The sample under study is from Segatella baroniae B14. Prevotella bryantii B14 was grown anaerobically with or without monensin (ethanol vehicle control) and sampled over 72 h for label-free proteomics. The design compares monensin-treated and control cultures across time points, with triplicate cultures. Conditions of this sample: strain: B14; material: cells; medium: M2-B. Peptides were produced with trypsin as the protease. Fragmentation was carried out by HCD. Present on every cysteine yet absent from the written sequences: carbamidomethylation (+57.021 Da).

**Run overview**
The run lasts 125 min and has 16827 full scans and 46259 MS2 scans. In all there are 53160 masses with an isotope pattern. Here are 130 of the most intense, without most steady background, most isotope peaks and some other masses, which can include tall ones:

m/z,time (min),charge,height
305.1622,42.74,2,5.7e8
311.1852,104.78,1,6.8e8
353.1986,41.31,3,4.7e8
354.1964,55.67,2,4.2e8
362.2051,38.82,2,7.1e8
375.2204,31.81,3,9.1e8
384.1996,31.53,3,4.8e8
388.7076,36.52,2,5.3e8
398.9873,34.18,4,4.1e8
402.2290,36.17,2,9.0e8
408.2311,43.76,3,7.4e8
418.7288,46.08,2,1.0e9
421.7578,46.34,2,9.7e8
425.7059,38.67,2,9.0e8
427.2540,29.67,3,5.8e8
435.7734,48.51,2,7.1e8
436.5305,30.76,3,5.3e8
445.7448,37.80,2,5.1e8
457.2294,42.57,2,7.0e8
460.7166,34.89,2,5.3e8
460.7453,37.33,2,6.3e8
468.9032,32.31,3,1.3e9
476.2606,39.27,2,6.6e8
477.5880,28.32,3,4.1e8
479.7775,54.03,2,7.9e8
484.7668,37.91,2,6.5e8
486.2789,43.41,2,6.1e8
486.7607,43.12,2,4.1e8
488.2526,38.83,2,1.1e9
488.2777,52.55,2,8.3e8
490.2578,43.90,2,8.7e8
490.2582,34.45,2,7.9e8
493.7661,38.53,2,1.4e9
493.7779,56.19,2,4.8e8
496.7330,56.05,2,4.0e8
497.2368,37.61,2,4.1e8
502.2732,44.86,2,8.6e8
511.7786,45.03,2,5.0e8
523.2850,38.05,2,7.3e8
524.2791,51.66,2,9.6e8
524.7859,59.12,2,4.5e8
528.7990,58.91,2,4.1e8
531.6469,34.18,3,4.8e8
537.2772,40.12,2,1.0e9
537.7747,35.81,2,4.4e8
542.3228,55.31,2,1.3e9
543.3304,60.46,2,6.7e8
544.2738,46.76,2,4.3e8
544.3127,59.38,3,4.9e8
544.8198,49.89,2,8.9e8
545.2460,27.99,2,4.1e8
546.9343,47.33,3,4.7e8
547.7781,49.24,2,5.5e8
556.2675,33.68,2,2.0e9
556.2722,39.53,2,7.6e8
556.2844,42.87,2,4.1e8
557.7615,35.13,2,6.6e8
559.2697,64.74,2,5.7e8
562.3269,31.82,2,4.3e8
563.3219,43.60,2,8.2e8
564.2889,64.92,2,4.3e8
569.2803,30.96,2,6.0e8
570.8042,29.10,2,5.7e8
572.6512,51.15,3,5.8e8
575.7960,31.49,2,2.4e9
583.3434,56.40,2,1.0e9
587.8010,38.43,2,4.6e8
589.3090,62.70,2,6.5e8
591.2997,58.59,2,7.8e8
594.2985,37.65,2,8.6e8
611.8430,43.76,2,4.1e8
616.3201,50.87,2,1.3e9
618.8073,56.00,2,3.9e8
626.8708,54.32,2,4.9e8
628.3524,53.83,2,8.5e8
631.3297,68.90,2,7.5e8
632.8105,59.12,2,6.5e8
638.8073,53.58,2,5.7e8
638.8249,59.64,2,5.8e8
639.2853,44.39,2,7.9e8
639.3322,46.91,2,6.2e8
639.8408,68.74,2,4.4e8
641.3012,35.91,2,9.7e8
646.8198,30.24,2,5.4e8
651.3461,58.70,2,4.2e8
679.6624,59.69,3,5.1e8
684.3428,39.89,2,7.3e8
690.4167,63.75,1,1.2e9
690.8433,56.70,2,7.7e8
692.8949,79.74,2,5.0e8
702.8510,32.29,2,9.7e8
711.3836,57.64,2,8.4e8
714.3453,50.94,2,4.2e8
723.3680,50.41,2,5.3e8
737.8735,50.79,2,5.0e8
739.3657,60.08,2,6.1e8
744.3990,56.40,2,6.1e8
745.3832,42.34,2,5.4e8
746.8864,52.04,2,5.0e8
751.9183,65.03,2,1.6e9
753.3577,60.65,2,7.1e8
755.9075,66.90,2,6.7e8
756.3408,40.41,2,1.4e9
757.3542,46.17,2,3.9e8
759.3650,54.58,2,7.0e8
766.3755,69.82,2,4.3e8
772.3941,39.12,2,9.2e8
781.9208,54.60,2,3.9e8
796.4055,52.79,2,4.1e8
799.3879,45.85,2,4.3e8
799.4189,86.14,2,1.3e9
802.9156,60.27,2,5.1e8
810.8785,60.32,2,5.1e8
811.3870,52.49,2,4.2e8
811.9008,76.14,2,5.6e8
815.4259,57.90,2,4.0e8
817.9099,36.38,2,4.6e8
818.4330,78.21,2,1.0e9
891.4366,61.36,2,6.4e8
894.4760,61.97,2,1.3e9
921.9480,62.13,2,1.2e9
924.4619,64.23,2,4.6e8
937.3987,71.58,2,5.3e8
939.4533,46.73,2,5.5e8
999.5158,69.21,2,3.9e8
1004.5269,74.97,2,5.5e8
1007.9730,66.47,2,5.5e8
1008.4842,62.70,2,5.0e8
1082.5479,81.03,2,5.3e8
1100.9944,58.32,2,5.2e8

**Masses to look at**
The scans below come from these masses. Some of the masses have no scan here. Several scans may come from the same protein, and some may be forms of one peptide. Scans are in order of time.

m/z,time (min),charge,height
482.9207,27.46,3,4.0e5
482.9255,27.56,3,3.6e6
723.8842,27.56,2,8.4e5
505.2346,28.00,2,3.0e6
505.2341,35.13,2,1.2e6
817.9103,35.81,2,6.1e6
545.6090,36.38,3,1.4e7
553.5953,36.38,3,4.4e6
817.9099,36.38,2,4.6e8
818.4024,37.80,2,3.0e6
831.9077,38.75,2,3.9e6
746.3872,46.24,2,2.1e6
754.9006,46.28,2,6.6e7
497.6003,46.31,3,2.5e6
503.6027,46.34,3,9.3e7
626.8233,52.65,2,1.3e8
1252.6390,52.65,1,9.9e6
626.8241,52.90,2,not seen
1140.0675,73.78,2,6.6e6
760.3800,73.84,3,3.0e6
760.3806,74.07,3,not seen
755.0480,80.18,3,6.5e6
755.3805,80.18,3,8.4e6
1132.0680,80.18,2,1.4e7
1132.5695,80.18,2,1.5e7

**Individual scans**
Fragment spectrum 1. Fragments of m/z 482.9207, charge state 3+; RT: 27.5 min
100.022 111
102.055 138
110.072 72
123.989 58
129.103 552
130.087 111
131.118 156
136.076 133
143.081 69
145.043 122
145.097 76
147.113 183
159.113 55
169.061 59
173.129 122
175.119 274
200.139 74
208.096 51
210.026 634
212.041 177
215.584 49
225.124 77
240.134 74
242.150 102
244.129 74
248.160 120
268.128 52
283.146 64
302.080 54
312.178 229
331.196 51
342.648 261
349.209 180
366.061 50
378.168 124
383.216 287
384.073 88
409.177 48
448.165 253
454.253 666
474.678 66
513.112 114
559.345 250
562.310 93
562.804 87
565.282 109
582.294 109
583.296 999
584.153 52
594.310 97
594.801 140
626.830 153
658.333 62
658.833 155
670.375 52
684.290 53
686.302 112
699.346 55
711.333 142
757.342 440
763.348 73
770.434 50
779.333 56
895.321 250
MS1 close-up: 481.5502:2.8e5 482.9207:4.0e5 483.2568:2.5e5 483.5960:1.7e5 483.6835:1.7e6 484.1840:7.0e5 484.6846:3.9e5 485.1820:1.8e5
Possible peptides:
1. LQQDKM(ox)QPITTK [very likely]
Annotation: 129.103 (y1-H2O), 130.087 (y1-NH3), 147.113 (y1), 225.124 (b2-NH3), 242.150 (b2), 248.160 (y2), 331.196 (y3-H2O), 349.209 (y3), 559.345 (y5), 594.310 (y10-H2O++), 594.801 (y10-NH3++), 658.333 (y11-H2O++), 658.833 (y11-NH3++), 670.375 (y6-NH3)

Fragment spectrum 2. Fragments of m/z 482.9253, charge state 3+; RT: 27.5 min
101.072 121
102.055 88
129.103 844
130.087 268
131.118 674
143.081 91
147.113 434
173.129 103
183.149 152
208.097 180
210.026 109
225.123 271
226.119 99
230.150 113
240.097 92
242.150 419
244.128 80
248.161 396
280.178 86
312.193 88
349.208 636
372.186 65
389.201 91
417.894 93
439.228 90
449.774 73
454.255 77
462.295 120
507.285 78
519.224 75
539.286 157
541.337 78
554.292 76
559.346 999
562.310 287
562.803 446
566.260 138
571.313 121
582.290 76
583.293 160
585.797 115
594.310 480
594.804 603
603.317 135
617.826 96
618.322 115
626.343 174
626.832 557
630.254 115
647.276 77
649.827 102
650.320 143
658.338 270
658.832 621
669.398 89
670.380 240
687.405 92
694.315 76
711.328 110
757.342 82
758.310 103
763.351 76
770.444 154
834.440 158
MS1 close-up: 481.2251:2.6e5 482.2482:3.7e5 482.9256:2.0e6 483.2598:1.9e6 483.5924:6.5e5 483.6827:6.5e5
Same precursor as scan 1 and at about the same time. Shared peaks include that scan's b2, y1, y2, y3 and y5.
Possible peptides:
1. LQQDKM(ox)QPITTK [near certain]
Annotation: 101.072 (immonium Q), 129.103 (y1-H2O), 130.087 (y1-NH3), 147.113 (y1), 225.123 (b2-NH3), 226.119 (internal QP), 230.150 (y2-H2O), 242.150 (b2), 244.128 (internal DK), 248.161 (y2), 280.178 (y5++), 312.193 (internal PIT), 349.208 (y3), 372.186 (internal QDK), 462.295 (y4), 507.285 (y9-CH4SO++), 519.224 (internal QDKM(ox)), 539.286 (y9++), 541.337 (y5-H2O), 559.346 (y5), 571.313 (y10-CH4SO++), 594.310 (y10-H2O++), 594.804 (y10-NH3++), 603.317 (y10++), 658.338 (y11-H2O++), 658.832 (y11-NH3++), 669.398 (y6-H2O), 670.380 (y6-NH3), 687.405 (y6), 770.444 (y7-CH4SO), 834.440 (y7)

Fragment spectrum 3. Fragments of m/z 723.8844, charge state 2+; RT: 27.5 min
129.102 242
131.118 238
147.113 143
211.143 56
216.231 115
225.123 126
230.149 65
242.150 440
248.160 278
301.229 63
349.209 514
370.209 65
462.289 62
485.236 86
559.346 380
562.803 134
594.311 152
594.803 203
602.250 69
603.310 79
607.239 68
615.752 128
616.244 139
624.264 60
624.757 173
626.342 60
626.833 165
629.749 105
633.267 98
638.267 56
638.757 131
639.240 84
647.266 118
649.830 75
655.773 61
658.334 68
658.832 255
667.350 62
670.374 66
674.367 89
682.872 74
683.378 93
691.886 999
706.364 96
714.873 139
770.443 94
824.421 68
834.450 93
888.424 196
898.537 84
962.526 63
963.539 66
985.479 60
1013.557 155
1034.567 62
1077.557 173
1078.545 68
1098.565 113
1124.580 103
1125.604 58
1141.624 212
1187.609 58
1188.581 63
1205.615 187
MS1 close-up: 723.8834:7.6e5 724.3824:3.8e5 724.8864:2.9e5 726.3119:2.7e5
The same neutral mass as scan 2, in a different charge state and at about the same time. Recurring here: that scan's b2, y1, y2, y3, y4, y5 and y10++.
Possible peptides:
1. LQQDKM(ox)QPITTK [near certain]
Annotation: 129.102 (y1-H2O), 147.113 (y1), 211.143 (internal PI), 225.123 (b2-NH3), 230.149 (y2-H2O), 242.150 (b2), 248.160 (y2), 349.209 (y3), 370.209 (b3), 462.289 (y4), 485.236 (b4), 559.346 (y5), 594.311 (y10-H2O++), 594.803 (y10-NH3++), 603.310 (y10++), 658.334 (y11-H2O++), 658.832 (y11-NH3++), 667.350 (y11++), 670.374 (y6-NH3), 691.886 (parent-CH4SO++), 714.873 (parent-H2O++), 770.443 (y7-CH4SO), 824.421 (b7-CH4SO), 888.424 (b7), 898.537 (y8-CH4SO), 962.526 (y8), 985.479 (b8), 1013.557 (y9-CH4SO), 1034.567 (b9-CH4SO), 1077.557 (y9), 1098.565 (b9), 1141.624 (y10-CH4SO), 1187.609 (y10-H2O), 1188.581 (y10-NH3), 1205.615 (y10)

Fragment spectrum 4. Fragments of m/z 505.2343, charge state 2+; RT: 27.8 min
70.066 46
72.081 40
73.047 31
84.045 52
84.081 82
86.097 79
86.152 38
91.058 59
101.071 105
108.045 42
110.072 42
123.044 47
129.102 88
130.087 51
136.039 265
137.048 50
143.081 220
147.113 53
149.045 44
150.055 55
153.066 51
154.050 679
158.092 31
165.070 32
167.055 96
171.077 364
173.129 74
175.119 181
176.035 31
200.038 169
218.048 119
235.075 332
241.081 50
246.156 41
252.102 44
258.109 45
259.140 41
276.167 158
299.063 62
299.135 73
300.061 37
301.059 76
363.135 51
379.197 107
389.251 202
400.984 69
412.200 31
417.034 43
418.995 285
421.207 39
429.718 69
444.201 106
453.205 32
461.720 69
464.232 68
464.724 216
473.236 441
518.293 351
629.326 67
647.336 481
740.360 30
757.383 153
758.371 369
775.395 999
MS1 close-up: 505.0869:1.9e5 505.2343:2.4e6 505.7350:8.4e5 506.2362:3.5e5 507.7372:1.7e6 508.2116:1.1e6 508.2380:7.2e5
Possible peptides:
1. SM(ox)QEELTR [near certain]
Annotation: 84.045 (immonium E-H2O), 86.097 (immonium L/I), 101.071 (immonium Q), 158.092 (y1-NH3), 171.077 (b2-CH4SO), 175.119 (y1), 235.075 (b2), 258.109 (internal QE), 259.140 (y2-NH3), 276.167 (y2), 299.135 (b3-CH4SO), 363.135 (b3), 379.197 (y6-H2O++), 389.251 (y3), 429.718 (y7-CH4SO++), 453.205 (y7-NH3++), 461.720 (y7++), 473.236 (parent-CH4SO++), 518.293 (y4), 629.326 (y5-H2O), 647.336 (y5), 757.383 (y6-H2O), 758.371 (y6-NH3), 775.395 (y6)

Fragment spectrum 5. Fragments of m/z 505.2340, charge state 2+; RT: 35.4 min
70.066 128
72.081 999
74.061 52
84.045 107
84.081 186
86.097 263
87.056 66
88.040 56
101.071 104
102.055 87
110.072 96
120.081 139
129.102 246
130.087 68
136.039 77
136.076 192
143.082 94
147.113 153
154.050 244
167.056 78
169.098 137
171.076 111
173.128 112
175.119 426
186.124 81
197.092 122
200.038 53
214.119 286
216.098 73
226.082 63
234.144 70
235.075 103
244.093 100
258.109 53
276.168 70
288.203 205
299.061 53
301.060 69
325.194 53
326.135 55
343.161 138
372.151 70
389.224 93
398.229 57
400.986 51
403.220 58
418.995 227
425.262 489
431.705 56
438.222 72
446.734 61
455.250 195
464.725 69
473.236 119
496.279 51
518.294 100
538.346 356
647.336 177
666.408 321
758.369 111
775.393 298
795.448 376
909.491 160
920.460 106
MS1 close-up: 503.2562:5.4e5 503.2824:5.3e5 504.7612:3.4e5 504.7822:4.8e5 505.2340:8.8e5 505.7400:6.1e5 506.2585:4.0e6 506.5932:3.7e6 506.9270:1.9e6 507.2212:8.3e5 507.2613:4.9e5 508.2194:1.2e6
The same precursor as scan 4, but 8 min later. The peaks in common include that scan's b2, y1, y2, y4, y5 and y6.
Possible peptides:
1. SM(ox)QEELTR [near certain]
Annotation: 74.061 (immonium T), 84.045 (immonium E-H2O), 86.097 (immonium L/I), 101.071 (immonium Q), 102.055 (immonium E), 171.076 (b2-CH4SO), 175.119 (y1), 235.075 (b2), 276.168 (y2), 473.236 (parent-CH4SO++), 518.294 (y4), 647.336 (y5), 758.369 (y6-NH3), 775.393 (y6)
Probably co-isolated: VNEQIHIR/2 at m/z 504.78, with 214.119 (b2), 288.203 (y2), 343.161 (b3), 425.262 (y3), 538.346 (y4), 666.408 (y5), 795.448 (y6), 909.491 (y7)

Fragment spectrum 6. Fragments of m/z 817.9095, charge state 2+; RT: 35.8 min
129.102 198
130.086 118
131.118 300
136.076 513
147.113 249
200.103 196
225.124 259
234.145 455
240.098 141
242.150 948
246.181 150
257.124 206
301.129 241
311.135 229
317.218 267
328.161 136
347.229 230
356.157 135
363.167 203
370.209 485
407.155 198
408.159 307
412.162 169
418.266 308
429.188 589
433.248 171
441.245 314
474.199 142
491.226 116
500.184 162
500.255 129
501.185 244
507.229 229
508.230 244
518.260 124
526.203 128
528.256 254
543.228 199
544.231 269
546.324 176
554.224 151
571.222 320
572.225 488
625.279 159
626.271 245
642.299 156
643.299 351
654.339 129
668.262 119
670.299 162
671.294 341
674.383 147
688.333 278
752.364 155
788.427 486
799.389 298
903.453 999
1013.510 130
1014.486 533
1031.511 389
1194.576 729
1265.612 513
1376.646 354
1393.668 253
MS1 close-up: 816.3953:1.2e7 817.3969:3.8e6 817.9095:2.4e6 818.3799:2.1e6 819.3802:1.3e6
Possible peptides:
1. IQQAYQDNQQALSK [near certain]
Annotation: 129.102 (y1-H2O), 130.086 (y1-NH3), 136.076 (immonium Y), 147.113 (y1), 200.103 (internal QA), 225.124 (b2-NH3), 234.145 (y2), 242.150 (b2), 257.124 (internal QQ), 328.161 (internal QQA), 347.229 (y3), 363.167 (internal QAY), 370.209 (b3), 407.155 (internal YQD), 418.266 (y4), 441.245 (b4), 491.226 (internal QQAY), 546.324 (y5), 674.383 (y6), 688.333 (y12-H2O++), 752.364 (y13-H2O++), 788.427 (y7), 903.453 (y8), 1013.510 (y9-H2O), 1014.486 (y9-NH3), 1031.511 (y9), 1194.576 (y10), 1265.612 (y11), 1376.646 (y12-NH3), 1393.668 (y12)

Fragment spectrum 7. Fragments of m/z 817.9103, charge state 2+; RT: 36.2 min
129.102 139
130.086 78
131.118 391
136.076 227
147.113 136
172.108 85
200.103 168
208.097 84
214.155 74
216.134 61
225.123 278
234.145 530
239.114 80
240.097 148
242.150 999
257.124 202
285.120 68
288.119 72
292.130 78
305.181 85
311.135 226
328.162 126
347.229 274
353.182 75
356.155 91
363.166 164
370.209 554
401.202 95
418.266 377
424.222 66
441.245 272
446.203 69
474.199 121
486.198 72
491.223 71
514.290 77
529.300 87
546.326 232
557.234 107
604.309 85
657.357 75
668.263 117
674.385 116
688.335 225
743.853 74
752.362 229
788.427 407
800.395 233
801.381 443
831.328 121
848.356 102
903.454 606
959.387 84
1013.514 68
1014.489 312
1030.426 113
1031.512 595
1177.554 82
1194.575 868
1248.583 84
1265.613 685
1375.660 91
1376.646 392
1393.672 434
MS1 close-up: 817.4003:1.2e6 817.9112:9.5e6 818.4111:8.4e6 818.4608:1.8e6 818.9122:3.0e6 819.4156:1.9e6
Same precursor as scan 6 and at about the same time. Recurring here: scan 6's y5, y6, y7, y8, y9, y10, y11 and y12.
Possible peptides:
1. IQQAYQDNQQALSK [near certain]
Annotation: 129.102 (y1-H2O), 130.086 (y1-NH3), 136.076 (immonium Y), 147.113 (y1), 172.108 (internal QA-CO), 200.103 (internal QA), 214.155 (a2), 216.134 (y2-H2O), 225.123 (b2-NH3), 234.145 (y2), 242.150 (b2), 257.124 (internal QQ), 292.130 (internal YQ), 328.162 (internal QQA), 347.229 (y3), 353.182 (b3-NH3), 363.166 (internal QAY), 370.209 (b3), 418.266 (y4), 424.222 (b4-NH3), 441.245 (b4), 486.198 (internal QDNQ), 491.223 (internal QQAY), 529.300 (y5-NH3), 546.326 (y5), 604.309 (b5), 657.357 (y6-NH3), 674.385 (y6), 688.335 (y12-H2O++), 752.362 (y13-H2O++), 788.427 (y7), 903.454 (y8), 1014.489 (y9-NH3), 1031.512 (y9), 1177.554 (y10-NH3), 1194.575 (y10), 1248.583 (y11-NH3), 1265.613 (y11), 1375.660 (y12-H2O), 1376.646 (y12-NH3), 1393.672 (y12)

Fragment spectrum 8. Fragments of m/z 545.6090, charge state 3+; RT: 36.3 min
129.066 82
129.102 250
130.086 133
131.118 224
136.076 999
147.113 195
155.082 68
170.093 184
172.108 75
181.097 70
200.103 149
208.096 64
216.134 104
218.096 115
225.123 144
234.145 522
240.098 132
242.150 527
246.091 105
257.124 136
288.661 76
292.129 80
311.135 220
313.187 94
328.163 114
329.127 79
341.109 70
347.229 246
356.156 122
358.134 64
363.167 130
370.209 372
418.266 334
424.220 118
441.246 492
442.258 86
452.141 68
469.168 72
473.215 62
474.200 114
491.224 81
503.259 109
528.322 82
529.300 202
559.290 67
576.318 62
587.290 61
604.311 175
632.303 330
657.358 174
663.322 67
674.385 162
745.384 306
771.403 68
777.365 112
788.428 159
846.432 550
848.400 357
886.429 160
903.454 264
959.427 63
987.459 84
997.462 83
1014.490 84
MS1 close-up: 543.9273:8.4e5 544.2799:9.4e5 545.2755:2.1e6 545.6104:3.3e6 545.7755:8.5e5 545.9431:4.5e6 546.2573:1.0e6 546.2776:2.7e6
Same neutral mass as scan 6, at another charge. Recurring here: scan 6's b4, y1, y2, y3, y4, y6, y7 and y8.
Possible peptides:
1. IQQAYQDNQQALSK [near certain]
Annotation: 129.102 (y1-H2O), 130.086 (y1-NH3), 136.076 (immonium Y), 147.113 (y1), 172.108 (internal QA-CO), 200.103 (internal QA), 216.134 (y2-H2O), 225.123 (b2-NH3), 234.145 (y2), 242.150 (b2), 257.124 (internal QQ), 292.129 (internal YQ), 313.187 (internal QAL), 328.163 (internal QQA), 347.229 (y3), 358.134 (internal QDN), 363.167 (internal QAY), 370.209 (b3), 418.266 (y4), 424.220 (b4-NH3), 441.246 (b4), 491.224 (internal QQAY), 529.300 (y5-NH3), 576.318 (a5), 604.311 (b5), 657.358 (y6-NH3), 674.385 (y6), 771.403 (y7-NH3), 788.428 (y7), 886.429 (y8-NH3), 903.454 (y8), 1014.490 (y9-NH3)
Probably co-isolated: NMTIEEQAR/2 at m/z 546.26, with 246.091 (b2), 503.259 (y4), 632.303 (y5), 745.384 (y6), 846.432 (y7)

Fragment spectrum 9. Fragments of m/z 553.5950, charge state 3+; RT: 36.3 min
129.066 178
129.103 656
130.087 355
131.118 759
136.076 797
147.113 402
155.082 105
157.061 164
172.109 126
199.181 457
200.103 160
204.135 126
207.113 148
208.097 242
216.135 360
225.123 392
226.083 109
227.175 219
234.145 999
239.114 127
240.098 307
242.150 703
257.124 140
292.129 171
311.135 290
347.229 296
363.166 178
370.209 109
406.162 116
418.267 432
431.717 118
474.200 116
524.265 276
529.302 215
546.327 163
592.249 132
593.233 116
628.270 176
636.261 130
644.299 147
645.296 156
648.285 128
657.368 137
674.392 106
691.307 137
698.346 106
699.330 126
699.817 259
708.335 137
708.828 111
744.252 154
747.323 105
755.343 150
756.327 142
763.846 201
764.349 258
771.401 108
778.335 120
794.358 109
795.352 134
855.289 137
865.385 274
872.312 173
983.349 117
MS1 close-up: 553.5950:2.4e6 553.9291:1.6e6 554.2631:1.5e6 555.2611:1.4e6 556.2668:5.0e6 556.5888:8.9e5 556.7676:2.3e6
Possible peptides: none found

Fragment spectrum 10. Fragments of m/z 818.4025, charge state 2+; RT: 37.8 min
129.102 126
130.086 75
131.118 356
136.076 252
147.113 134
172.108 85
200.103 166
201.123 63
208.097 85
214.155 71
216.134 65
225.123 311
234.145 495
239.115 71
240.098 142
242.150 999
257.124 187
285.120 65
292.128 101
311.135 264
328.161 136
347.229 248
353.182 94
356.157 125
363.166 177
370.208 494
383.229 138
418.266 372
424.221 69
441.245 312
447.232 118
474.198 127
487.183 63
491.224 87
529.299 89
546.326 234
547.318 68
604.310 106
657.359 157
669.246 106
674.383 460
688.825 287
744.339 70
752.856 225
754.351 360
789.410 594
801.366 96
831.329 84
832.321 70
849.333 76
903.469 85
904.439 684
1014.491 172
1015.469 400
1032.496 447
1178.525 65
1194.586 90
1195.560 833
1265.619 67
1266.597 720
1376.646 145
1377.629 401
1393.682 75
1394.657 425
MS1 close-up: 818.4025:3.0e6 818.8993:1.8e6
Compared with scan 7, the neutral mass is about 0.98 Da heavier. Shared peaks include that scan's b4, b5, y1, y2, y3, y4, y5 and y6. Moved by the same mass: that scan's y7 to 789.410, y8 to 904.439, y9 to 1032.496, y10 to 1195.560, y11 to 1266.597.
Possible peptides:
1. IQQAYQDN(deam)QQALSK [near certain]
Annotation: 129.102 (y1-H2O), 130.086 (y1-NH3), 136.076 (immonium Y), 147.113 (y1), 172.108 (internal QA-CO), 200.103 (internal QA), 201.123 (internal LS), 214.155 (a2), 216.134 (y2-H2O), 225.123 (b2-NH3), 234.145 (y2), 242.150 (b2), 257.124 (internal QQ), 292.128 (internal YQ), 328.161 (internal QQA), 347.229 (y3), 353.182 (b3-NH3), 363.166 (internal QAY), 370.208 (b3), 418.266 (y4), 424.221 (b4-NH3), 441.245 (b4), 491.224 (internal QQAY), 529.299 (y5-NH3), 546.326 (y5), 604.310 (b5), 657.359 (y6-NH3), 674.383 (y6), 688.825 (y12-H2O++), 752.856 (y13-H2O++), 789.410 (y7), 904.439 (y8), 1014.491 (y9-H2O), 1015.469 (y9-NH3), 1032.496 (y9), 1178.525 (y10-NH3), 1195.560 (y10), 1266.597 (y11), 1376.646 (y12-H2O), 1377.629 (y12-NH3), 1394.657 (y12)

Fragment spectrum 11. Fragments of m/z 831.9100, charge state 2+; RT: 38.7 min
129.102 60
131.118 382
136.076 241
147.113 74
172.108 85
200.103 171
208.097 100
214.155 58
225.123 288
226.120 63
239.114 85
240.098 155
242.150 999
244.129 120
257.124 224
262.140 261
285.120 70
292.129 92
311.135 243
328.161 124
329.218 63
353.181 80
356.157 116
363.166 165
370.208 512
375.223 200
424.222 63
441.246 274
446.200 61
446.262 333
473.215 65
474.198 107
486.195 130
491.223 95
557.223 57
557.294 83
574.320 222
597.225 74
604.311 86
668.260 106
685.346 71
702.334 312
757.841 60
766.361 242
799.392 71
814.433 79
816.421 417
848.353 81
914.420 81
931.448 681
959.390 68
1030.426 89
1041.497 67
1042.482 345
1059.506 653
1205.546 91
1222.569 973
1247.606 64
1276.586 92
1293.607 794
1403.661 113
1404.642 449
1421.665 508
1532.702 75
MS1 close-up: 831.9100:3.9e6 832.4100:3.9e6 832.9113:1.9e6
Relative to scan 7, the neutral mass is about 28.00 Da heavier. Recurring here: scan 7's b2, b3, b4, b5 and y1. Moved by the same mass: that scan's y2 to 262.140, y3 to 375.223, y4 to 446.262, y5 to 574.320, y7 to 816.421.
Possible peptides:
1. IQQAYQDNQQALS(fo)K [very likely]
Annotation: 129.102 (y1-H2O), 136.076 (immonium Y), 147.113 (y1), 172.108 (internal QA-CO), 200.103 (internal QA), 214.155 (a2), 225.123 (b2-NH3), 242.150 (b2), 244.129 (y2-H2O), 257.124 (internal QQ), 262.140 (y2), 292.129 (internal YQ), 328.161 (internal QQA), 353.181 (b3-NH3), 363.166 (internal QAY), 370.208 (b3), 375.223 (y3), 424.222 (b4-NH3), 441.246 (b4), 446.262 (y4), 486.195 (internal QDNQ), 491.223 (internal QQAY), 557.294 (y5-NH3), 574.320 (y5), 604.311 (b5), 685.346 (y6-NH3), 702.334 (y12-H2O++), 766.361 (y13-H2O++), 799.392 (y7-NH3), 816.421 (y7), 914.420 (y8-NH3), 931.448 (y8), 1041.497 (y9-H2O), 1042.482 (y9-NH3), 1059.506 (y9), 1205.546 (y10-NH3), 1222.569 (y10), 1276.586 (y11-NH3), 1293.607 (y11), 1403.661 (y12-H2O), 1404.642 (y12-NH3), 1421.665 (y12), 1532.702 (y13-NH3)

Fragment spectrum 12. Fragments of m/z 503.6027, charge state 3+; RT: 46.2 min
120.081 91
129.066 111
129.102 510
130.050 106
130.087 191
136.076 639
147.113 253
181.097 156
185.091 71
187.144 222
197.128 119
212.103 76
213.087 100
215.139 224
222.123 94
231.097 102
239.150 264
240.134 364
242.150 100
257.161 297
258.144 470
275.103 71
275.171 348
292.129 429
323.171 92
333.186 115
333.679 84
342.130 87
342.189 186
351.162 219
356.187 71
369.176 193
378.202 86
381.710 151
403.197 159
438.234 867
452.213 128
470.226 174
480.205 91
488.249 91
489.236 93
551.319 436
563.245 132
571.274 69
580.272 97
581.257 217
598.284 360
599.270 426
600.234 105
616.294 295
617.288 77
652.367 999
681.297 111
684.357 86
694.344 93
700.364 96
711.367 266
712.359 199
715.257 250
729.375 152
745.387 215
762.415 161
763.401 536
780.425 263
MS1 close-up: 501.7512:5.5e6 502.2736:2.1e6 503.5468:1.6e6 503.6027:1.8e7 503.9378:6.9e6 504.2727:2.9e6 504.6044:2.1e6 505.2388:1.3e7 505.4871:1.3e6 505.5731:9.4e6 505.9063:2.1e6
Possible peptides:
1. QKETELQTLYQK [near certain]
Annotation: 120.081 (b2-H2O++), 129.102 (y1-H2O), 130.087 (y1-NH3), 136.076 (immonium Y), 147.113 (y1), 185.091 (b3-NH3++), 187.144 (internal TL-CO), 197.128 (internal TL-H2O), 213.087 (internal ET-H2O), 215.139 (internal TL), 231.097 (internal ET), 239.150 (b2-H2O), 240.134 (b2-NH3), 242.150 (internal LQ), 257.161 (b2), 258.144 (y2-NH3), 275.171 (y2), 292.129 (internal YQ), 356.187 (b6-H2O++), 369.176 (b3-NH3), 378.202 (internal TLY), 381.710 (y6-H2O++), 438.234 (y3), 470.226 (b4-NH3), 551.319 (y4), 598.284 (b5-H2O), 599.270 (b5-NH3), 616.294 (b5), 652.367 (y5), 711.367 (b6-H2O), 729.375 (b6), 762.415 (y6-H2O), 763.401 (y6-NH3), 780.425 (y6)

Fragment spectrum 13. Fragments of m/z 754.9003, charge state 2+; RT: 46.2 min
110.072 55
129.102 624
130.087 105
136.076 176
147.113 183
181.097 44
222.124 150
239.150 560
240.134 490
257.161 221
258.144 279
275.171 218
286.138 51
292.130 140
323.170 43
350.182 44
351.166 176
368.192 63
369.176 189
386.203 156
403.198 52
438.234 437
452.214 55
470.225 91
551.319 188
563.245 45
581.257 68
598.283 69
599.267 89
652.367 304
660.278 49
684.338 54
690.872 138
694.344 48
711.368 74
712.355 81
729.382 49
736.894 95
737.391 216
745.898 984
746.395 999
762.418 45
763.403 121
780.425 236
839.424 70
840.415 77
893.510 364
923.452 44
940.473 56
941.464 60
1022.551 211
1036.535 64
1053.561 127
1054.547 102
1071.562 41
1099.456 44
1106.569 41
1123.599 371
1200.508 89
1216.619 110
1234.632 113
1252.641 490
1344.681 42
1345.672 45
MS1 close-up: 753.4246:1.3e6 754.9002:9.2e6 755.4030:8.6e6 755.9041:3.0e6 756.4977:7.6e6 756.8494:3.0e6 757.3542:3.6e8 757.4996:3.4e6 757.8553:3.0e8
Same neutral mass as scan 12, in a different charge state and at about the same time. Shared peaks include that scan's b2, b6, y1, y2, y3, y4, y5 and y6.
Possible peptides:
1. QKETELQTLYQK [near certain]
Annotation: 129.102 (y1-H2O), 130.087 (y1-NH3), 136.076 (immonium Y), 147.113 (y1), 239.150 (b2-H2O), 240.134 (b2-NH3), 257.161 (b2), 258.144 (y2-NH3), 275.171 (y2), 292.130 (internal YQ), 368.192 (b3-H2O), 369.176 (b3-NH3), 386.203 (b3), 438.234 (y3), 470.225 (b4-NH3), 551.319 (y4), 598.283 (b5-H2O), 599.267 (b5-NH3), 652.367 (y5), 690.872 (y11++), 711.368 (b6-H2O), 712.355 (b6-NH3), 729.382 (b6), 745.898 (parent-H2O++), 746.395 (parent-NH3++), 762.418 (y6-H2O), 763.403 (y6-NH3), 780.425 (y6), 839.424 (b7-H2O), 840.415 (b7-NH3), 893.510 (y7), 940.473 (b8-H2O), 941.464 (b8-NH3), 1022.551 (y8), 1053.561 (b9-H2O), 1054.547 (b9-NH3), 1071.562 (b9), 1106.569 (y9-NH3), 1123.599 (y9), 1216.619 (b10-H2O), 1234.632 (b10), 1252.641 (y10), 1344.681 (b11-H2O), 1345.672 (b11-NH3)

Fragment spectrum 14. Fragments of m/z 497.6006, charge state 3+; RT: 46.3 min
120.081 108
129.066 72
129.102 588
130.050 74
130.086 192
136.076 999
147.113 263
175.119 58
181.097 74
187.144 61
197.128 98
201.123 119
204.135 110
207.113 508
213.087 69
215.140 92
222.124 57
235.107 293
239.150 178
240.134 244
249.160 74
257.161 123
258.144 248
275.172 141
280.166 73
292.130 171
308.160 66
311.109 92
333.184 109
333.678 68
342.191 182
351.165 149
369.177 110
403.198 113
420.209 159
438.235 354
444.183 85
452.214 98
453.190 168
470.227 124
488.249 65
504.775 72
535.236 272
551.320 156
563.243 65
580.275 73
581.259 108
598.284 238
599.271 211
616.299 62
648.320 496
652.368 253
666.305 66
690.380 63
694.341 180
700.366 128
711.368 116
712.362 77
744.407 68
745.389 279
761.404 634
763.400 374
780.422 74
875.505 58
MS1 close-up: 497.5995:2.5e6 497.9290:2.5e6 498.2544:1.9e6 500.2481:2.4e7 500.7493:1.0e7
Possible peptides:
1. QKET(-h2o)ELQTLYQK [toss-up]
2. QKE(-h2o)TELQTLYQK [long shot]
3. QKETE(-h2o)LQTLYQK [long shot]
Same sequence; the site is what is uncertain.
Annotation under the best match: 120.081 (b2-H2O++), 129.102 (y1-H2O), 130.086 (y1-NH3), 136.076 (immonium Y), 147.113 (y1), 187.144 (internal TL-CO), 197.128 (internal TL-H2O), 213.087 (internal ET(-h2o)), 215.140 (internal TL), 239.150 (b2-H2O), 240.134 (b2-NH3), 257.161 (b2), 258.144 (y2-NH3), 275.172 (y2), 292.130 (internal YQ), 369.177 (b3-NH3), 438.235 (y3), 452.214 (b4-NH3), 470.227 (internal KET(-h2o)E), 551.320 (y4), 580.275 (b5-H2O), 581.259 (b5-NH3), 598.284 (b5), 652.368 (y5), 694.341 (b6-NH3), 711.368 (b6), 763.400 (y6-NH3), 780.422 (y6), 875.505 (y7-H2O)

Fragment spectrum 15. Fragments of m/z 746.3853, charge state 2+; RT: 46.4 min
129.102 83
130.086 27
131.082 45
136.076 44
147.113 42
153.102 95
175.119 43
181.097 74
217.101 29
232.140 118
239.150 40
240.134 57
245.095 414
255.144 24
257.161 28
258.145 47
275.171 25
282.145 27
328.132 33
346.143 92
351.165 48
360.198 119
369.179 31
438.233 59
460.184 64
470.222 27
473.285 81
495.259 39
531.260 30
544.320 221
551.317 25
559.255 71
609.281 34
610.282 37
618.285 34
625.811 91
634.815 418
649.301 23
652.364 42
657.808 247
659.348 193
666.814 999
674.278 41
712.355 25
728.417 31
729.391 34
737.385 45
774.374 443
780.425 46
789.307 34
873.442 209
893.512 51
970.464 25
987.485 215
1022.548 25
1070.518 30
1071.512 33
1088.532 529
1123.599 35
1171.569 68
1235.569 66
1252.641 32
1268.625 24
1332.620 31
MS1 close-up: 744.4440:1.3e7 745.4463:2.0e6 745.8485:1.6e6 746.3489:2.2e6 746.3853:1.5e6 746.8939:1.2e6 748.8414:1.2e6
Relative to scan 13, this peptide measures about 17.03 Da lighter. Shared peaks include scan 13's y3, y4, y5, y6, y7, y8, y9 and y10. Moved by the same mass: that scan's b2 to 240.134, b3 to 369.179, b6 to 712.355.
Possible peptides:
1. (pyro)-QKETELQTLYQK [very likely]
Annotation: 129.102 (y1-H2O), 130.086 (y1-NH3), 136.076 (immonium Y), 147.113 (y1), 240.134 (b2), 257.161 (y2-H2O), 258.145 (y2-NH3), 275.171 (y2), 351.165 (b3-H2O), 369.179 (b3), 438.233 (y3), 470.222 (b4), 551.317 (y4), 652.364 (y5), 712.355 (b6), 737.385 (parent-H2O++), 780.425 (y6), 893.512 (y7), 1022.548 (y8), 1123.599 (y9), 1252.641 (y10)
Probably co-isolated: SAPM(ox)TNVDDALQGR/2 at m/z 745.85, with 175.119 (y1), 232.140 (y2), 360.198 (y3), 473.285 (y4), 544.320 (y5), 659.348 (y6), 774.374 (y7), 873.442 (y8), 987.485 (y9), 1088.532 (y10), 1235.569 (y11), 1332.620 (y12)

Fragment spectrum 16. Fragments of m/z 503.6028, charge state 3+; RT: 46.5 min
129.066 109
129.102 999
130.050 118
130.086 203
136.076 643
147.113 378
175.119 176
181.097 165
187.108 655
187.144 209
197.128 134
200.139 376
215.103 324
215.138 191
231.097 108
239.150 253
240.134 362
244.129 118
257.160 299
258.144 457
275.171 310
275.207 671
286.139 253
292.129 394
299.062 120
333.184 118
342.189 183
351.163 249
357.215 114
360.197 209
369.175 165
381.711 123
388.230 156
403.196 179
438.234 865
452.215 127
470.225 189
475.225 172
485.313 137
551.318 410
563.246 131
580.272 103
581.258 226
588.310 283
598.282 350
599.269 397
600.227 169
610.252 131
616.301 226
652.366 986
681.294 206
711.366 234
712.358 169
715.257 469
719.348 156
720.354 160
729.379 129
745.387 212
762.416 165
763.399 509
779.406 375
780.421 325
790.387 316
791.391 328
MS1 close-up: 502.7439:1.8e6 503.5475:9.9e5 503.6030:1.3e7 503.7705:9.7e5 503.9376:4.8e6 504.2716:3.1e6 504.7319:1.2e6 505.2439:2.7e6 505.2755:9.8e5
Same precursor as scan 12 and at about the same time. Shared peaks include that scan's b2, b6, y1, y2, y3, y4, y5 and y6.
Possible peptides:
1. QKETELQTLYQK [near certain]
Annotation: 129.102 (y1-H2O), 130.086 (y1-NH3), 136.076 (immonium Y), 147.113 (y1), 187.144 (internal TL-CO), 197.128 (internal TL-H2O), 215.138 (internal TL), 231.097 (internal ET), 239.150 (b2-H2O), 240.134 (b2-NH3), 244.129 (b4++), 257.160 (b2), 258.144 (y2-NH3), 275.171 (y2), 292.129 (internal YQ), 369.175 (b3-NH3), 381.711 (y6-H2O++), 438.234 (y3), 470.225 (b4-NH3), 551.318 (y4), 598.282 (b5-H2O), 599.269 (b5-NH3), 652.366 (y5), 711.366 (b6-H2O), 729.379 (b6), 762.416 (y6-H2O), 763.399 (y6-NH3), 780.421 (y6)
Probably co-isolated: DVAMLDANR/2 at m/z 502.74, with 175.119 (y1), 215.103 (b2), 286.139 (b3), 360.197 (y3), 475.225 (y4), 588.310 (y5), 719.348 (y6), 790.387 (y7)

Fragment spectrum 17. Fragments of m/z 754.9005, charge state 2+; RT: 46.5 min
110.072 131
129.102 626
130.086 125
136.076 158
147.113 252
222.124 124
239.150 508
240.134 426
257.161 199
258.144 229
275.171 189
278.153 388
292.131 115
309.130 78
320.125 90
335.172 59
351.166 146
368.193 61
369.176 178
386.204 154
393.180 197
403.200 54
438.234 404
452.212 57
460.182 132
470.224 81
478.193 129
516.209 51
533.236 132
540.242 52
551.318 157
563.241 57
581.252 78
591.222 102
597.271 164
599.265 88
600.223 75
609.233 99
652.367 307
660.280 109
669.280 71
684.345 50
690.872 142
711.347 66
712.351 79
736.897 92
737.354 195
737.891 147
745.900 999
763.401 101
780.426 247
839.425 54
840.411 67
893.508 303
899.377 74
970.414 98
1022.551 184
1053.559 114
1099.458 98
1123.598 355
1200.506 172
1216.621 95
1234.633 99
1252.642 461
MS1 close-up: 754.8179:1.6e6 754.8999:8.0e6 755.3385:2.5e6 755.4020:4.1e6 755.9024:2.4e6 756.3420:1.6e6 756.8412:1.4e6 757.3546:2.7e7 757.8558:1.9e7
The same neutral mass as scan 16, in a different charge state and at about the same time. Recurring here: scan 16's b2, y1, y2, y3, y4, y5 and y6.
Possible peptides:
1. QKETELQTLYQK [near certain]
Annotation: 129.102 (y1-H2O), 130.086 (y1-NH3), 136.076 (immonium Y), 147.113 (y1), 239.150 (b2-H2O), 240.134 (b2-NH3), 257.161 (b2), 258.144 (y2-NH3), 275.171 (y2), 292.131 (internal YQ), 368.193 (b3-H2O), 369.176 (b3-NH3), 386.204 (b3), 438.234 (y3), 470.224 (b4-NH3), 551.318 (y4), 599.265 (b5-NH3), 652.367 (y5), 690.872 (y11++), 712.351 (b6-NH3), 745.900 (parent-H2O++), 763.401 (y6-NH3), 780.426 (y6), 839.425 (b7-H2O), 840.411 (b7-NH3), 893.508 (y7), 1022.551 (y8), 1053.559 (b9-H2O), 1123.598 (y9), 1216.621 (b10-H2O), 1234.633 (b10), 1252.642 (y10)

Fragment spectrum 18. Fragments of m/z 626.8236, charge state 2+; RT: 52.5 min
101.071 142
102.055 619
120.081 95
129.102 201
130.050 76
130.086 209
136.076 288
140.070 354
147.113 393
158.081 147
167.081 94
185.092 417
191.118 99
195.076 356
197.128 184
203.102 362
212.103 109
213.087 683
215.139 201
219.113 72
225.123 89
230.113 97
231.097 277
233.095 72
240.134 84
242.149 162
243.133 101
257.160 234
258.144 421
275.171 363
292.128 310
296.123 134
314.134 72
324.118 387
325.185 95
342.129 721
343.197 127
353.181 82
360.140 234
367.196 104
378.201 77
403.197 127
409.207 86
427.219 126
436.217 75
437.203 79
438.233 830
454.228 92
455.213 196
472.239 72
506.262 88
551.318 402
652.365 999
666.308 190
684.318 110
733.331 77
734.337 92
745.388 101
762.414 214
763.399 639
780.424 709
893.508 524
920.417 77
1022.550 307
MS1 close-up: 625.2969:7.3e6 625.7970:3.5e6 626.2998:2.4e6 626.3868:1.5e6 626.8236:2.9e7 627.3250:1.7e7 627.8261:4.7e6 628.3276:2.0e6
Against scan 13, the neutral mass is about 256.15 Da lighter. Recurring here: that scan's y1, y2, y3, y4, y5, y6, y7 and y8.
Possible peptides:
1. ETELQTLYQK [near certain]
Annotation: 101.071 (immonium Q), 102.055 (a1), 129.102 (y1-H2O), 130.086 (y1-NH3), 136.076 (immonium Y), 147.113 (y1), 197.128 (internal TL-H2O), 203.102 (a2), 212.103 (internal QT-H2O), 213.087 (b2-H2O), 215.139 (internal TL), 225.123 (internal EL-H2O), 230.113 (internal QT), 231.097 (b2), 242.149 (internal LQ), 243.133 (internal EL), 257.160 (y2-H2O), 258.144 (y2-NH3), 275.171 (y2), 292.128 (internal YQ), 325.185 (internal LQT-H2O), 342.129 (b3-H2O), 343.197 (internal LQT), 360.140 (b3), 378.201 (internal TLY), 438.233 (y3), 455.213 (b4-H2O), 472.239 (internal TELQ), 506.262 (internal QTLY), 551.318 (y4), 652.365 (y5), 684.318 (b6-H2O), 762.414 (y6-H2O), 763.399 (y6-NH3), 780.424 (y6), 893.508 (y7), 1022.550 (y8)

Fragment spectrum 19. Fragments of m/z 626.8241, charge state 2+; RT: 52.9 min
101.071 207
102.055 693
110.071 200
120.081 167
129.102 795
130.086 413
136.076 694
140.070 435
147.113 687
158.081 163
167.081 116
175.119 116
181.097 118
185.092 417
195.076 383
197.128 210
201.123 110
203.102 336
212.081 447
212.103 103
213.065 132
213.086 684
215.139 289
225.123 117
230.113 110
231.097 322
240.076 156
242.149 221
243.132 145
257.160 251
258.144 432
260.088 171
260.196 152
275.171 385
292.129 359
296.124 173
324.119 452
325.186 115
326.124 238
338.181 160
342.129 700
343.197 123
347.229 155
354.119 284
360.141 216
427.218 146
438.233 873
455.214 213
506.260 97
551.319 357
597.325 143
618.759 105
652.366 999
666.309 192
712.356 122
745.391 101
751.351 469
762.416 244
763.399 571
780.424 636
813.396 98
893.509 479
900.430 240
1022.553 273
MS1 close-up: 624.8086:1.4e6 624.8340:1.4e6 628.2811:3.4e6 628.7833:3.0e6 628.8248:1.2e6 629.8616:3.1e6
The same precursor as scan 18 and at about the same time. Recurring here: scan 18's y1, y2, y3, y4, y5, y6, y7 and y8.
Possible peptides:
1. ETELQTLYQK [near certain]
Annotation: 101.071 (immonium Q), 102.055 (a1), 129.102 (y1-H2O), 130.086 (y1-NH3), 136.076 (immonium Y), 147.113 (y1), 197.128 (internal TL-H2O), 203.102 (a2), 212.103 (internal QT-H2O), 213.086 (b2-H2O), 215.139 (internal TL), 225.123 (internal EL-H2O), 230.113 (internal QT), 231.097 (b2), 242.149 (internal LQ), 243.132 (internal EL), 257.160 (y2-H2O), 258.144 (y2-NH3), 275.171 (y2), 292.129 (internal YQ), 325.186 (internal LQT-H2O), 342.129 (b3-H2O), 343.197 (internal LQT), 360.141 (b3), 438.233 (y3), 455.214 (b4-H2O), 506.260 (internal QTLY), 551.319 (y4), 652.366 (y5), 762.416 (y6-H2O), 763.399 (y6-NH3), 780.424 (y6), 893.509 (y7), 1022.553 (y8)

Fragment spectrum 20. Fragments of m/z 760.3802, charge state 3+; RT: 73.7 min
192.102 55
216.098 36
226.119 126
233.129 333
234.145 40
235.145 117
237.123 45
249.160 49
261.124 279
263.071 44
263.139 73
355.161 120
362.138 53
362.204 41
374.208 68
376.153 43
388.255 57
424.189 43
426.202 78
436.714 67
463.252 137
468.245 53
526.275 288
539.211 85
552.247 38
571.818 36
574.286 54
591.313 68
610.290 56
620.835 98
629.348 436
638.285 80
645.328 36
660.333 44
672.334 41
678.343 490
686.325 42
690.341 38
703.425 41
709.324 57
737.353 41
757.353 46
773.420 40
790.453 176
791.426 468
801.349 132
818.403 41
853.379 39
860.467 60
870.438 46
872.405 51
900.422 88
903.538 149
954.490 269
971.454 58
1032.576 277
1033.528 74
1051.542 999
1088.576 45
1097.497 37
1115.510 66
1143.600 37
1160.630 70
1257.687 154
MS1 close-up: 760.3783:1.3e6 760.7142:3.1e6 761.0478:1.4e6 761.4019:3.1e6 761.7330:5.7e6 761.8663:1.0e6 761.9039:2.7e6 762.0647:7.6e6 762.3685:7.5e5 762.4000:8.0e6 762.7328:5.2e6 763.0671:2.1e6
Possible peptides:
1. YVYIM(ox)DVASGIPYISQTQSK [near certain]
Annotation: 216.098 (internal SQ), 233.129 (internal PY-CO), 234.145 (y2), 235.145 (a2), 261.124 (internal PY), 263.071 (internal M(ox)D), 263.139 (b2), 362.138 (internal M(ox)DV), 362.204 (y3), 374.208 (internal IPY), 376.153 (internal IM(ox)D), 424.189 (internal YIM(ox)), 426.202 (b3), 463.252 (y4), 526.275 (y9++), 574.286 (y5-NH3), 591.313 (y5), 660.333 (y6-H2O), 678.343 (y6), 686.325 (b5), 737.353 (b6-CH4SO), 773.420 (y7-H2O), 791.426 (y7), 801.349 (b6), 900.422 (b7), 954.490 (y8), 971.454 (b8), 1033.528 (y9-H2O), 1051.542 (y9), 1097.497 (b10-H2O), 1115.510 (b10)

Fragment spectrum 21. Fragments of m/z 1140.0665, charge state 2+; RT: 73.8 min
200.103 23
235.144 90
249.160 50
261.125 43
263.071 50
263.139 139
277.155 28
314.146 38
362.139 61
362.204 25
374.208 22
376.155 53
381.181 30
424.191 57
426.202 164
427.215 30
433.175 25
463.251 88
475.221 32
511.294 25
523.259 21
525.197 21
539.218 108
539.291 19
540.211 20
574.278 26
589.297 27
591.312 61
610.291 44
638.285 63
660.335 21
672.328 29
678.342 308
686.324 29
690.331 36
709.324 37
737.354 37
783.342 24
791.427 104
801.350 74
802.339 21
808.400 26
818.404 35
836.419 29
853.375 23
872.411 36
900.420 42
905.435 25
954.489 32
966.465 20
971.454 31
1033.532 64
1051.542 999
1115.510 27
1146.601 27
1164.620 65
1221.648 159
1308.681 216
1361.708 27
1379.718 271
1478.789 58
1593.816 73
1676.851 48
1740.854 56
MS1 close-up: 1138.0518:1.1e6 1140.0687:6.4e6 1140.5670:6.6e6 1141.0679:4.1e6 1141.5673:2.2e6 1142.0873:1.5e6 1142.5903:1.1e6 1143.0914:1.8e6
Same neutral mass as scan 20, at another charge and at about the same time. Shared peaks include that scan's b10, y3, y4, y5, y6, y7, y8 and y9.
Possible peptides:
1. YVYIM(ox)DVASGIPYISQTQSK [near certain]
Annotation: 235.144 (a2), 249.160 (internal YI-CO), 261.125 (internal IM(ox)), 263.071 (internal M(ox)D), 263.139 (b2), 277.155 (internal YI), 362.139 (internal M(ox)DV), 362.204 (y3), 374.208 (internal IPY), 376.155 (internal IM(ox)D), 424.191 (internal YIM(ox)), 426.202 (b3), 433.175 (internal M(ox)DVA), 463.251 (y4), 475.221 (internal IM(ox)DV), 511.294 (a4), 523.259 (internal VYIM(ox)), 539.218 (internal YIM(ox)D), 539.291 (b4), 574.278 (y5-NH3), 589.297 (internal PYISQ), 591.312 (y5), 660.335 (y6-H2O), 678.342 (y6), 686.324 (b5), 737.354 (b6-CH4SO), 783.342 (b6-H2O), 791.427 (y7), 801.350 (b6), 836.419 (b7-CH4SO), 900.420 (b7), 954.489 (y8), 971.454 (b8), 1033.532 (y9-H2O), 1051.542 (y9), 1115.510 (b10), 1164.620 (y10), 1221.648 (y11), 1308.681 (y12), 1361.708 (y13-H2O), 1379.718 (y13), 1478.789 (y14), 1593.816 (y15), 1676.851 (y16-CH4SO), 1740.854 (y16)

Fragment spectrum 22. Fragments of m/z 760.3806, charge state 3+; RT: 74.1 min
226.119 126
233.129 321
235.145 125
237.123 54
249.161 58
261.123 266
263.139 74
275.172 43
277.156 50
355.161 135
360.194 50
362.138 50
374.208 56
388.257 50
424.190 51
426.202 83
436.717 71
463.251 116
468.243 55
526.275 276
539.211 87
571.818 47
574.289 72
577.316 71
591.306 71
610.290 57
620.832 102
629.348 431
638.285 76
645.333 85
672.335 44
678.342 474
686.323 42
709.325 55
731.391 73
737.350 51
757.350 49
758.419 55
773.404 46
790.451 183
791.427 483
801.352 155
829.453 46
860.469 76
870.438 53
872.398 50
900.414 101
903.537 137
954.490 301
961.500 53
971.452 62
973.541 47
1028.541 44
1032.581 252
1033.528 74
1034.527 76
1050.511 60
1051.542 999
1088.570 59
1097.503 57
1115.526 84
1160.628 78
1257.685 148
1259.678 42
The same precursor as scan 20 and at about the same time. Shared peaks include scan 20's b8, y4, y5, y6, y7, y8, y9 and y9++.
Possible peptides:
1. YVYIM(ox)DVASGIPYISQTQSK [near certain]
Annotation: 233.129 (internal PY-CO), 235.145 (a2), 249.161 (internal YI-CO), 261.123 (internal PY), 263.139 (b2), 277.156 (internal YI), 362.138 (internal M(ox)DV), 374.208 (internal IPY), 424.190 (internal YIM(ox)), 426.202 (b3), 463.251 (y4), 526.275 (y9++), 574.289 (y5-NH3), 591.306 (y5), 678.342 (y6), 686.323 (b5), 737.350 (b6-CH4SO), 791.427 (y7), 801.352 (b6), 900.414 (b7), 954.490 (y8), 971.452 (b8), 1033.528 (y9-H2O), 1034.527 (y9-H2O isotope), 1051.542 (y9), 1097.503 (b10-H2O)

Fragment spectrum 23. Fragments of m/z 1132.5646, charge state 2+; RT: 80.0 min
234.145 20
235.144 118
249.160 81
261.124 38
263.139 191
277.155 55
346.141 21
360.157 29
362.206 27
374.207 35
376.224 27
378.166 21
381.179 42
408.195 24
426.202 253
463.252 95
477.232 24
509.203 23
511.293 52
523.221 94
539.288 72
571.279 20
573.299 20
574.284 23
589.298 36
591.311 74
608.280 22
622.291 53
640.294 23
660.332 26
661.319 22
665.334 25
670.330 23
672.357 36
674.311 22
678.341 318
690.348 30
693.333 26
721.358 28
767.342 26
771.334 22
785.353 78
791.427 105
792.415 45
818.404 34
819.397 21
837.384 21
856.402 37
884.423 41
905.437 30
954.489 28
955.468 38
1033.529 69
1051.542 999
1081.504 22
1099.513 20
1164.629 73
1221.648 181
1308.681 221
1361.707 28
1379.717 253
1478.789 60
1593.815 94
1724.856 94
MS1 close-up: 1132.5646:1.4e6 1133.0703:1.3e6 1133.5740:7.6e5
Possible peptides:
1. YVYIMDVASGIPYISQTQSK selected as M+1 [near certain]
Annotation: 234.145 (y2), 235.144 (a2), 249.160 (internal YI-CO), 261.124 (internal PY), 263.139 (b2), 277.155 (internal YI), 346.141 (internal MDV), 360.157 (internal IMD), 362.206 (y3), 374.207 (internal IPY), 376.224 (internal VYI), 408.195 (b3-H2O), 426.202 (b3), 463.252 (y4), 511.293 (a4), 523.221 (internal YIMD), 539.288 (b4), 573.299 (y5-H2O), 574.284 (y5-NH3), 589.298 (internal PYISQ), 591.311 (y5), 660.332 (y6-H2O), 661.319 (y6-NH3), 670.330 (b5), 678.341 (y6), 690.348 (internal PYISQT), 767.342 (b6-H2O), 785.353 (b6), 791.427 (y7), 884.423 (b7), 954.489 (y8), 955.468 (b8), 1033.529 (y9-H2O), 1051.542 (y9), 1081.504 (b10-H2O), 1099.513 (b10), 1164.629 (y10), 1221.648 (y11), 1308.681 (y12), 1361.707 (y13-H2O), 1379.717 (y13), 1478.789 (y14), 1593.815 (y15), 1724.856 (y16)

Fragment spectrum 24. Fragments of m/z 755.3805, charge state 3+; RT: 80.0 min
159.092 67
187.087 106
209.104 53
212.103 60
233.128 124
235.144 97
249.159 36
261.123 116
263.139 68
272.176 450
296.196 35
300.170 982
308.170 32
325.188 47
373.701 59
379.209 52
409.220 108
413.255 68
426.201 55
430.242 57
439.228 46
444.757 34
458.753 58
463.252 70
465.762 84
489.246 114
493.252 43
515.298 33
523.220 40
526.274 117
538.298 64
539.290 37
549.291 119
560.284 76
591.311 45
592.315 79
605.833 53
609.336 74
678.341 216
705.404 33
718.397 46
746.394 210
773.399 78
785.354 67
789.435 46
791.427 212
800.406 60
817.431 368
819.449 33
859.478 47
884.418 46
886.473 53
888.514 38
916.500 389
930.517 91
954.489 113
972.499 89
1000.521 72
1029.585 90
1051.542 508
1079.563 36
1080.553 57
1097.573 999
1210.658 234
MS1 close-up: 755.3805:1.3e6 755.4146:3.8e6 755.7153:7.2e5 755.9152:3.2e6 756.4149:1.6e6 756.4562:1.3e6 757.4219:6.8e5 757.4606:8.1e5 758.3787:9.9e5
Possible peptides:
1. YVYIMDVASGIPYISQTQSK selected as M+1 [near certain]
Annotation: 235.144 (a2), 263.139 (b2), 426.201 (b3), 463.252 (y4), 523.220 (internal YIMD), 526.274 (y9++), 539.290 (b4), 591.311 (y5), 592.315 (y5 isotope), 678.341 (y6), 785.354 (b6), 791.427 (y7), 884.418 (b7), 954.489 (y8), 1051.542 (y9)

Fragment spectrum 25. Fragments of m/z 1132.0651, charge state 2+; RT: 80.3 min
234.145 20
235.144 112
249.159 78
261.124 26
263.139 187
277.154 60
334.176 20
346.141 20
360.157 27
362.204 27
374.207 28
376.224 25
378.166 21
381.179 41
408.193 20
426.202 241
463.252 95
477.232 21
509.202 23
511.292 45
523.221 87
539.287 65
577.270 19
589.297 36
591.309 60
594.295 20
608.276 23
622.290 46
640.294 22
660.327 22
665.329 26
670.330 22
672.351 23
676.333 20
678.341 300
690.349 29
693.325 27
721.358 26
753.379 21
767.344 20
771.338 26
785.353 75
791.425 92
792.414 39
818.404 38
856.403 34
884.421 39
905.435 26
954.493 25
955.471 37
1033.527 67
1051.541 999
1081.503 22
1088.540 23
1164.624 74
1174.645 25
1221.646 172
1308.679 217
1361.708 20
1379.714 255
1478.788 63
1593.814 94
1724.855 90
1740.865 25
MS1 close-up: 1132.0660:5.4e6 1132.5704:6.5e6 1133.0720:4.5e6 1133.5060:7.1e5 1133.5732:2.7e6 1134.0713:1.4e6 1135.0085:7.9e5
Relative to scan 21, this peptide measures about 16.00 Da lighter. Shared peaks include scan 21's y8, y9, y10, y11, y12, y13, y14 and y15. Moved by the same mass: that scan's b5 to 670.330, b6 to 785.353, b7 to 884.421, y16 to 1724.855.
Possible peptides:
1. YVYIMDVASGIPYISQTQSK [near certain]
Annotation: 234.145 (y2), 235.144 (a2), 249.159 (internal YI-CO), 261.124 (internal PY), 263.139 (b2), 277.154 (internal YI), 346.141 (internal MDV), 360.157 (internal IMD), 362.204 (y3), 374.207 (internal IPY), 376.224 (internal VYI), 408.193 (b3-H2O), 426.202 (b3), 463.252 (y4), 511.292 (a4), 523.221 (internal YIMD), 539.287 (b4), 589.297 (internal PYISQ), 591.309 (y5), 660.327 (y6-H2O), 670.330 (b5), 678.341 (y6), 690.349 (internal PYISQT), 767.344 (b6-H2O), 785.353 (b6), 791.425 (y7), 884.421 (b7), 954.493 (y8), 1033.527 (y9-H2O), 1051.541 (y9), 1081.503 (b10-H2O), 1164.624 (y10), 1221.646 (y11), 1308.679 (y12), 1361.708 (y13-H2O), 1379.714 (y13), 1478.788 (y14), 1593.814 (y15), 1724.855 (y16)

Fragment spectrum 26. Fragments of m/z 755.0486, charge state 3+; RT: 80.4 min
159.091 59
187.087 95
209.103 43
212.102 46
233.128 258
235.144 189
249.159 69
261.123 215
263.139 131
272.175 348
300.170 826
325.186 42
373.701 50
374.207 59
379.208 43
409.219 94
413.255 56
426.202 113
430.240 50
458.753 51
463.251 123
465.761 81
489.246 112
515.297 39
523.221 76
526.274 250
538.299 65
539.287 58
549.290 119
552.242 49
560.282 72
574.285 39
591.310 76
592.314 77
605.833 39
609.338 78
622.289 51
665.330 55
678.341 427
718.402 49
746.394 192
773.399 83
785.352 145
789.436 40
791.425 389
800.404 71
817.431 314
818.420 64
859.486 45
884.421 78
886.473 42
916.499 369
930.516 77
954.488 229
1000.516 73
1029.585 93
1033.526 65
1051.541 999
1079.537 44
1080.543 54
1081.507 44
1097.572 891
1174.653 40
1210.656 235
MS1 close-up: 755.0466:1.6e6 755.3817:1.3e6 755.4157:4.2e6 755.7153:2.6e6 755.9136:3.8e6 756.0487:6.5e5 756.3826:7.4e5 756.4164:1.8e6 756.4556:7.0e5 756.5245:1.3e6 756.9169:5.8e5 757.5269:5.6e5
The same neutral mass as scan 25, at another charge and at about the same time. Recurring here: that scan's b6, b7, y4, y5, y6, y7, y8 and y9.
Possible peptides:
1. YVYIMDVASGIPYISQTQSK [near certain]
Annotation: 235.144 (a2), 263.139 (b2), 374.207 (internal IPY), 426.202 (b3), 463.251 (y4), 523.221 (internal YIMD), 526.274 (y9++), 539.287 (b4), 574.285 (y5-NH3), 591.310 (y5), 678.341 (y6), 785.352 (b6), 791.425 (y7), 884.421 (b7), 954.488 (y8), 1033.526 (y9-H2O), 1051.541 (y9), 1081.507 (b10-H2O)

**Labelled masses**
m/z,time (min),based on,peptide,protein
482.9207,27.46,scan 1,LQQDKM(ox)QPITTK,Cationic outer membrane protein OmpH (D8DT44)
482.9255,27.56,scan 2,LQQDKM(ox)QPITTK,Cationic outer membrane protein OmpH (D8DT44)
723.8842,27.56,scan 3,LQQDKM(ox)QPITTK,Cationic outer membrane protein OmpH (D8DT44)
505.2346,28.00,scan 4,SM(ox)QEELTR,Cationic outer membrane protein OmpH (D8DT44)
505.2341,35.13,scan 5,SM(ox)QEELTR,Cationic outer membrane protein OmpH (D8DT44)
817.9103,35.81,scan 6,IQQAYQDNQQALSK,Cationic outer membrane protein OmpH (D8DT44)
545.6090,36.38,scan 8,IQQAYQDNQQALSK,Cationic outer membrane protein OmpH (D8DT44)
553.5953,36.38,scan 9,not assigned,-
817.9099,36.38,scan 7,IQQAYQDNQQALSK,Cationic outer membrane protein OmpH (D8DT44)
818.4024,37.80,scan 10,IQQAYQDN(deam)QQALSK,Cationic outer membrane protein OmpH (D8DT44)
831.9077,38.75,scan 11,IQQAYQDNQQALS(fo)K,Cationic outer membrane protein OmpH (D8DT44)
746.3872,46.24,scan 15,(pyro)-QKETELQTLYQK,Cationic outer membrane protein OmpH (D8DT44)
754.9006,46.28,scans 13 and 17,QKETELQTLYQK,Cationic outer membrane protein OmpH (D8DT44)
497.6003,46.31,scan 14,QKET(-h2o)ELQTLYQK (site uncertain),Cationic outer membrane protein OmpH (D8DT44)
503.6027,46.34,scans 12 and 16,QKETELQTLYQK,Cationic outer membrane protein OmpH (D8DT44)
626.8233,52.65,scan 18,ETELQTLYQK,Cationic outer membrane protein OmpH (D8DT44)
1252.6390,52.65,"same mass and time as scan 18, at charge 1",ETELQTLYQK,Cationic outer membrane protein OmpH (D8DT44)
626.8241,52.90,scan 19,ETELQTLYQK,Cationic outer membrane protein OmpH (D8DT44)
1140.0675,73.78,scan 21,YVYIM(ox)DVASGIPYISQTQSK,Cationic outer membrane protein OmpH (D8DT44)
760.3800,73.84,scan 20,YVYIM(ox)DVASGIPYISQTQSK,Cationic outer membrane protein OmpH (D8DT44)
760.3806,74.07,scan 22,YVYIM(ox)DVASGIPYISQTQSK,Cationic outer membrane protein OmpH (D8DT44)
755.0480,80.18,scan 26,YVYIMDVASGIPYISQTQSK,Cationic outer membrane protein OmpH (D8DT44)
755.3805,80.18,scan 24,YVYIMDVASGIPYISQTQSK selected as M+1,Cationic outer membrane protein OmpH (D8DT44)
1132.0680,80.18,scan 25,YVYIMDVASGIPYISQTQSK,Cationic outer membrane protein OmpH (D8DT44)
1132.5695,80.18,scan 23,YVYIMDVASGIPYISQTQSK selected as M+1,Cationic outer membrane protein OmpH (D8DT44)

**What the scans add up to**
- Scans 1, 2, 3, 4, 5, 6, 7, 8, 10, 11, 12, 13, 14, 15, 16, 17, 18, 19, 20, 21, 22, 23, 24, 25 and 26: 6 peptides of Cationic outer membrane protein OmpH (ompH_1, D8DT44, Segatella baroniae). These scans cover residues 57-64, 83-120 and 134-153 of its 167 residues.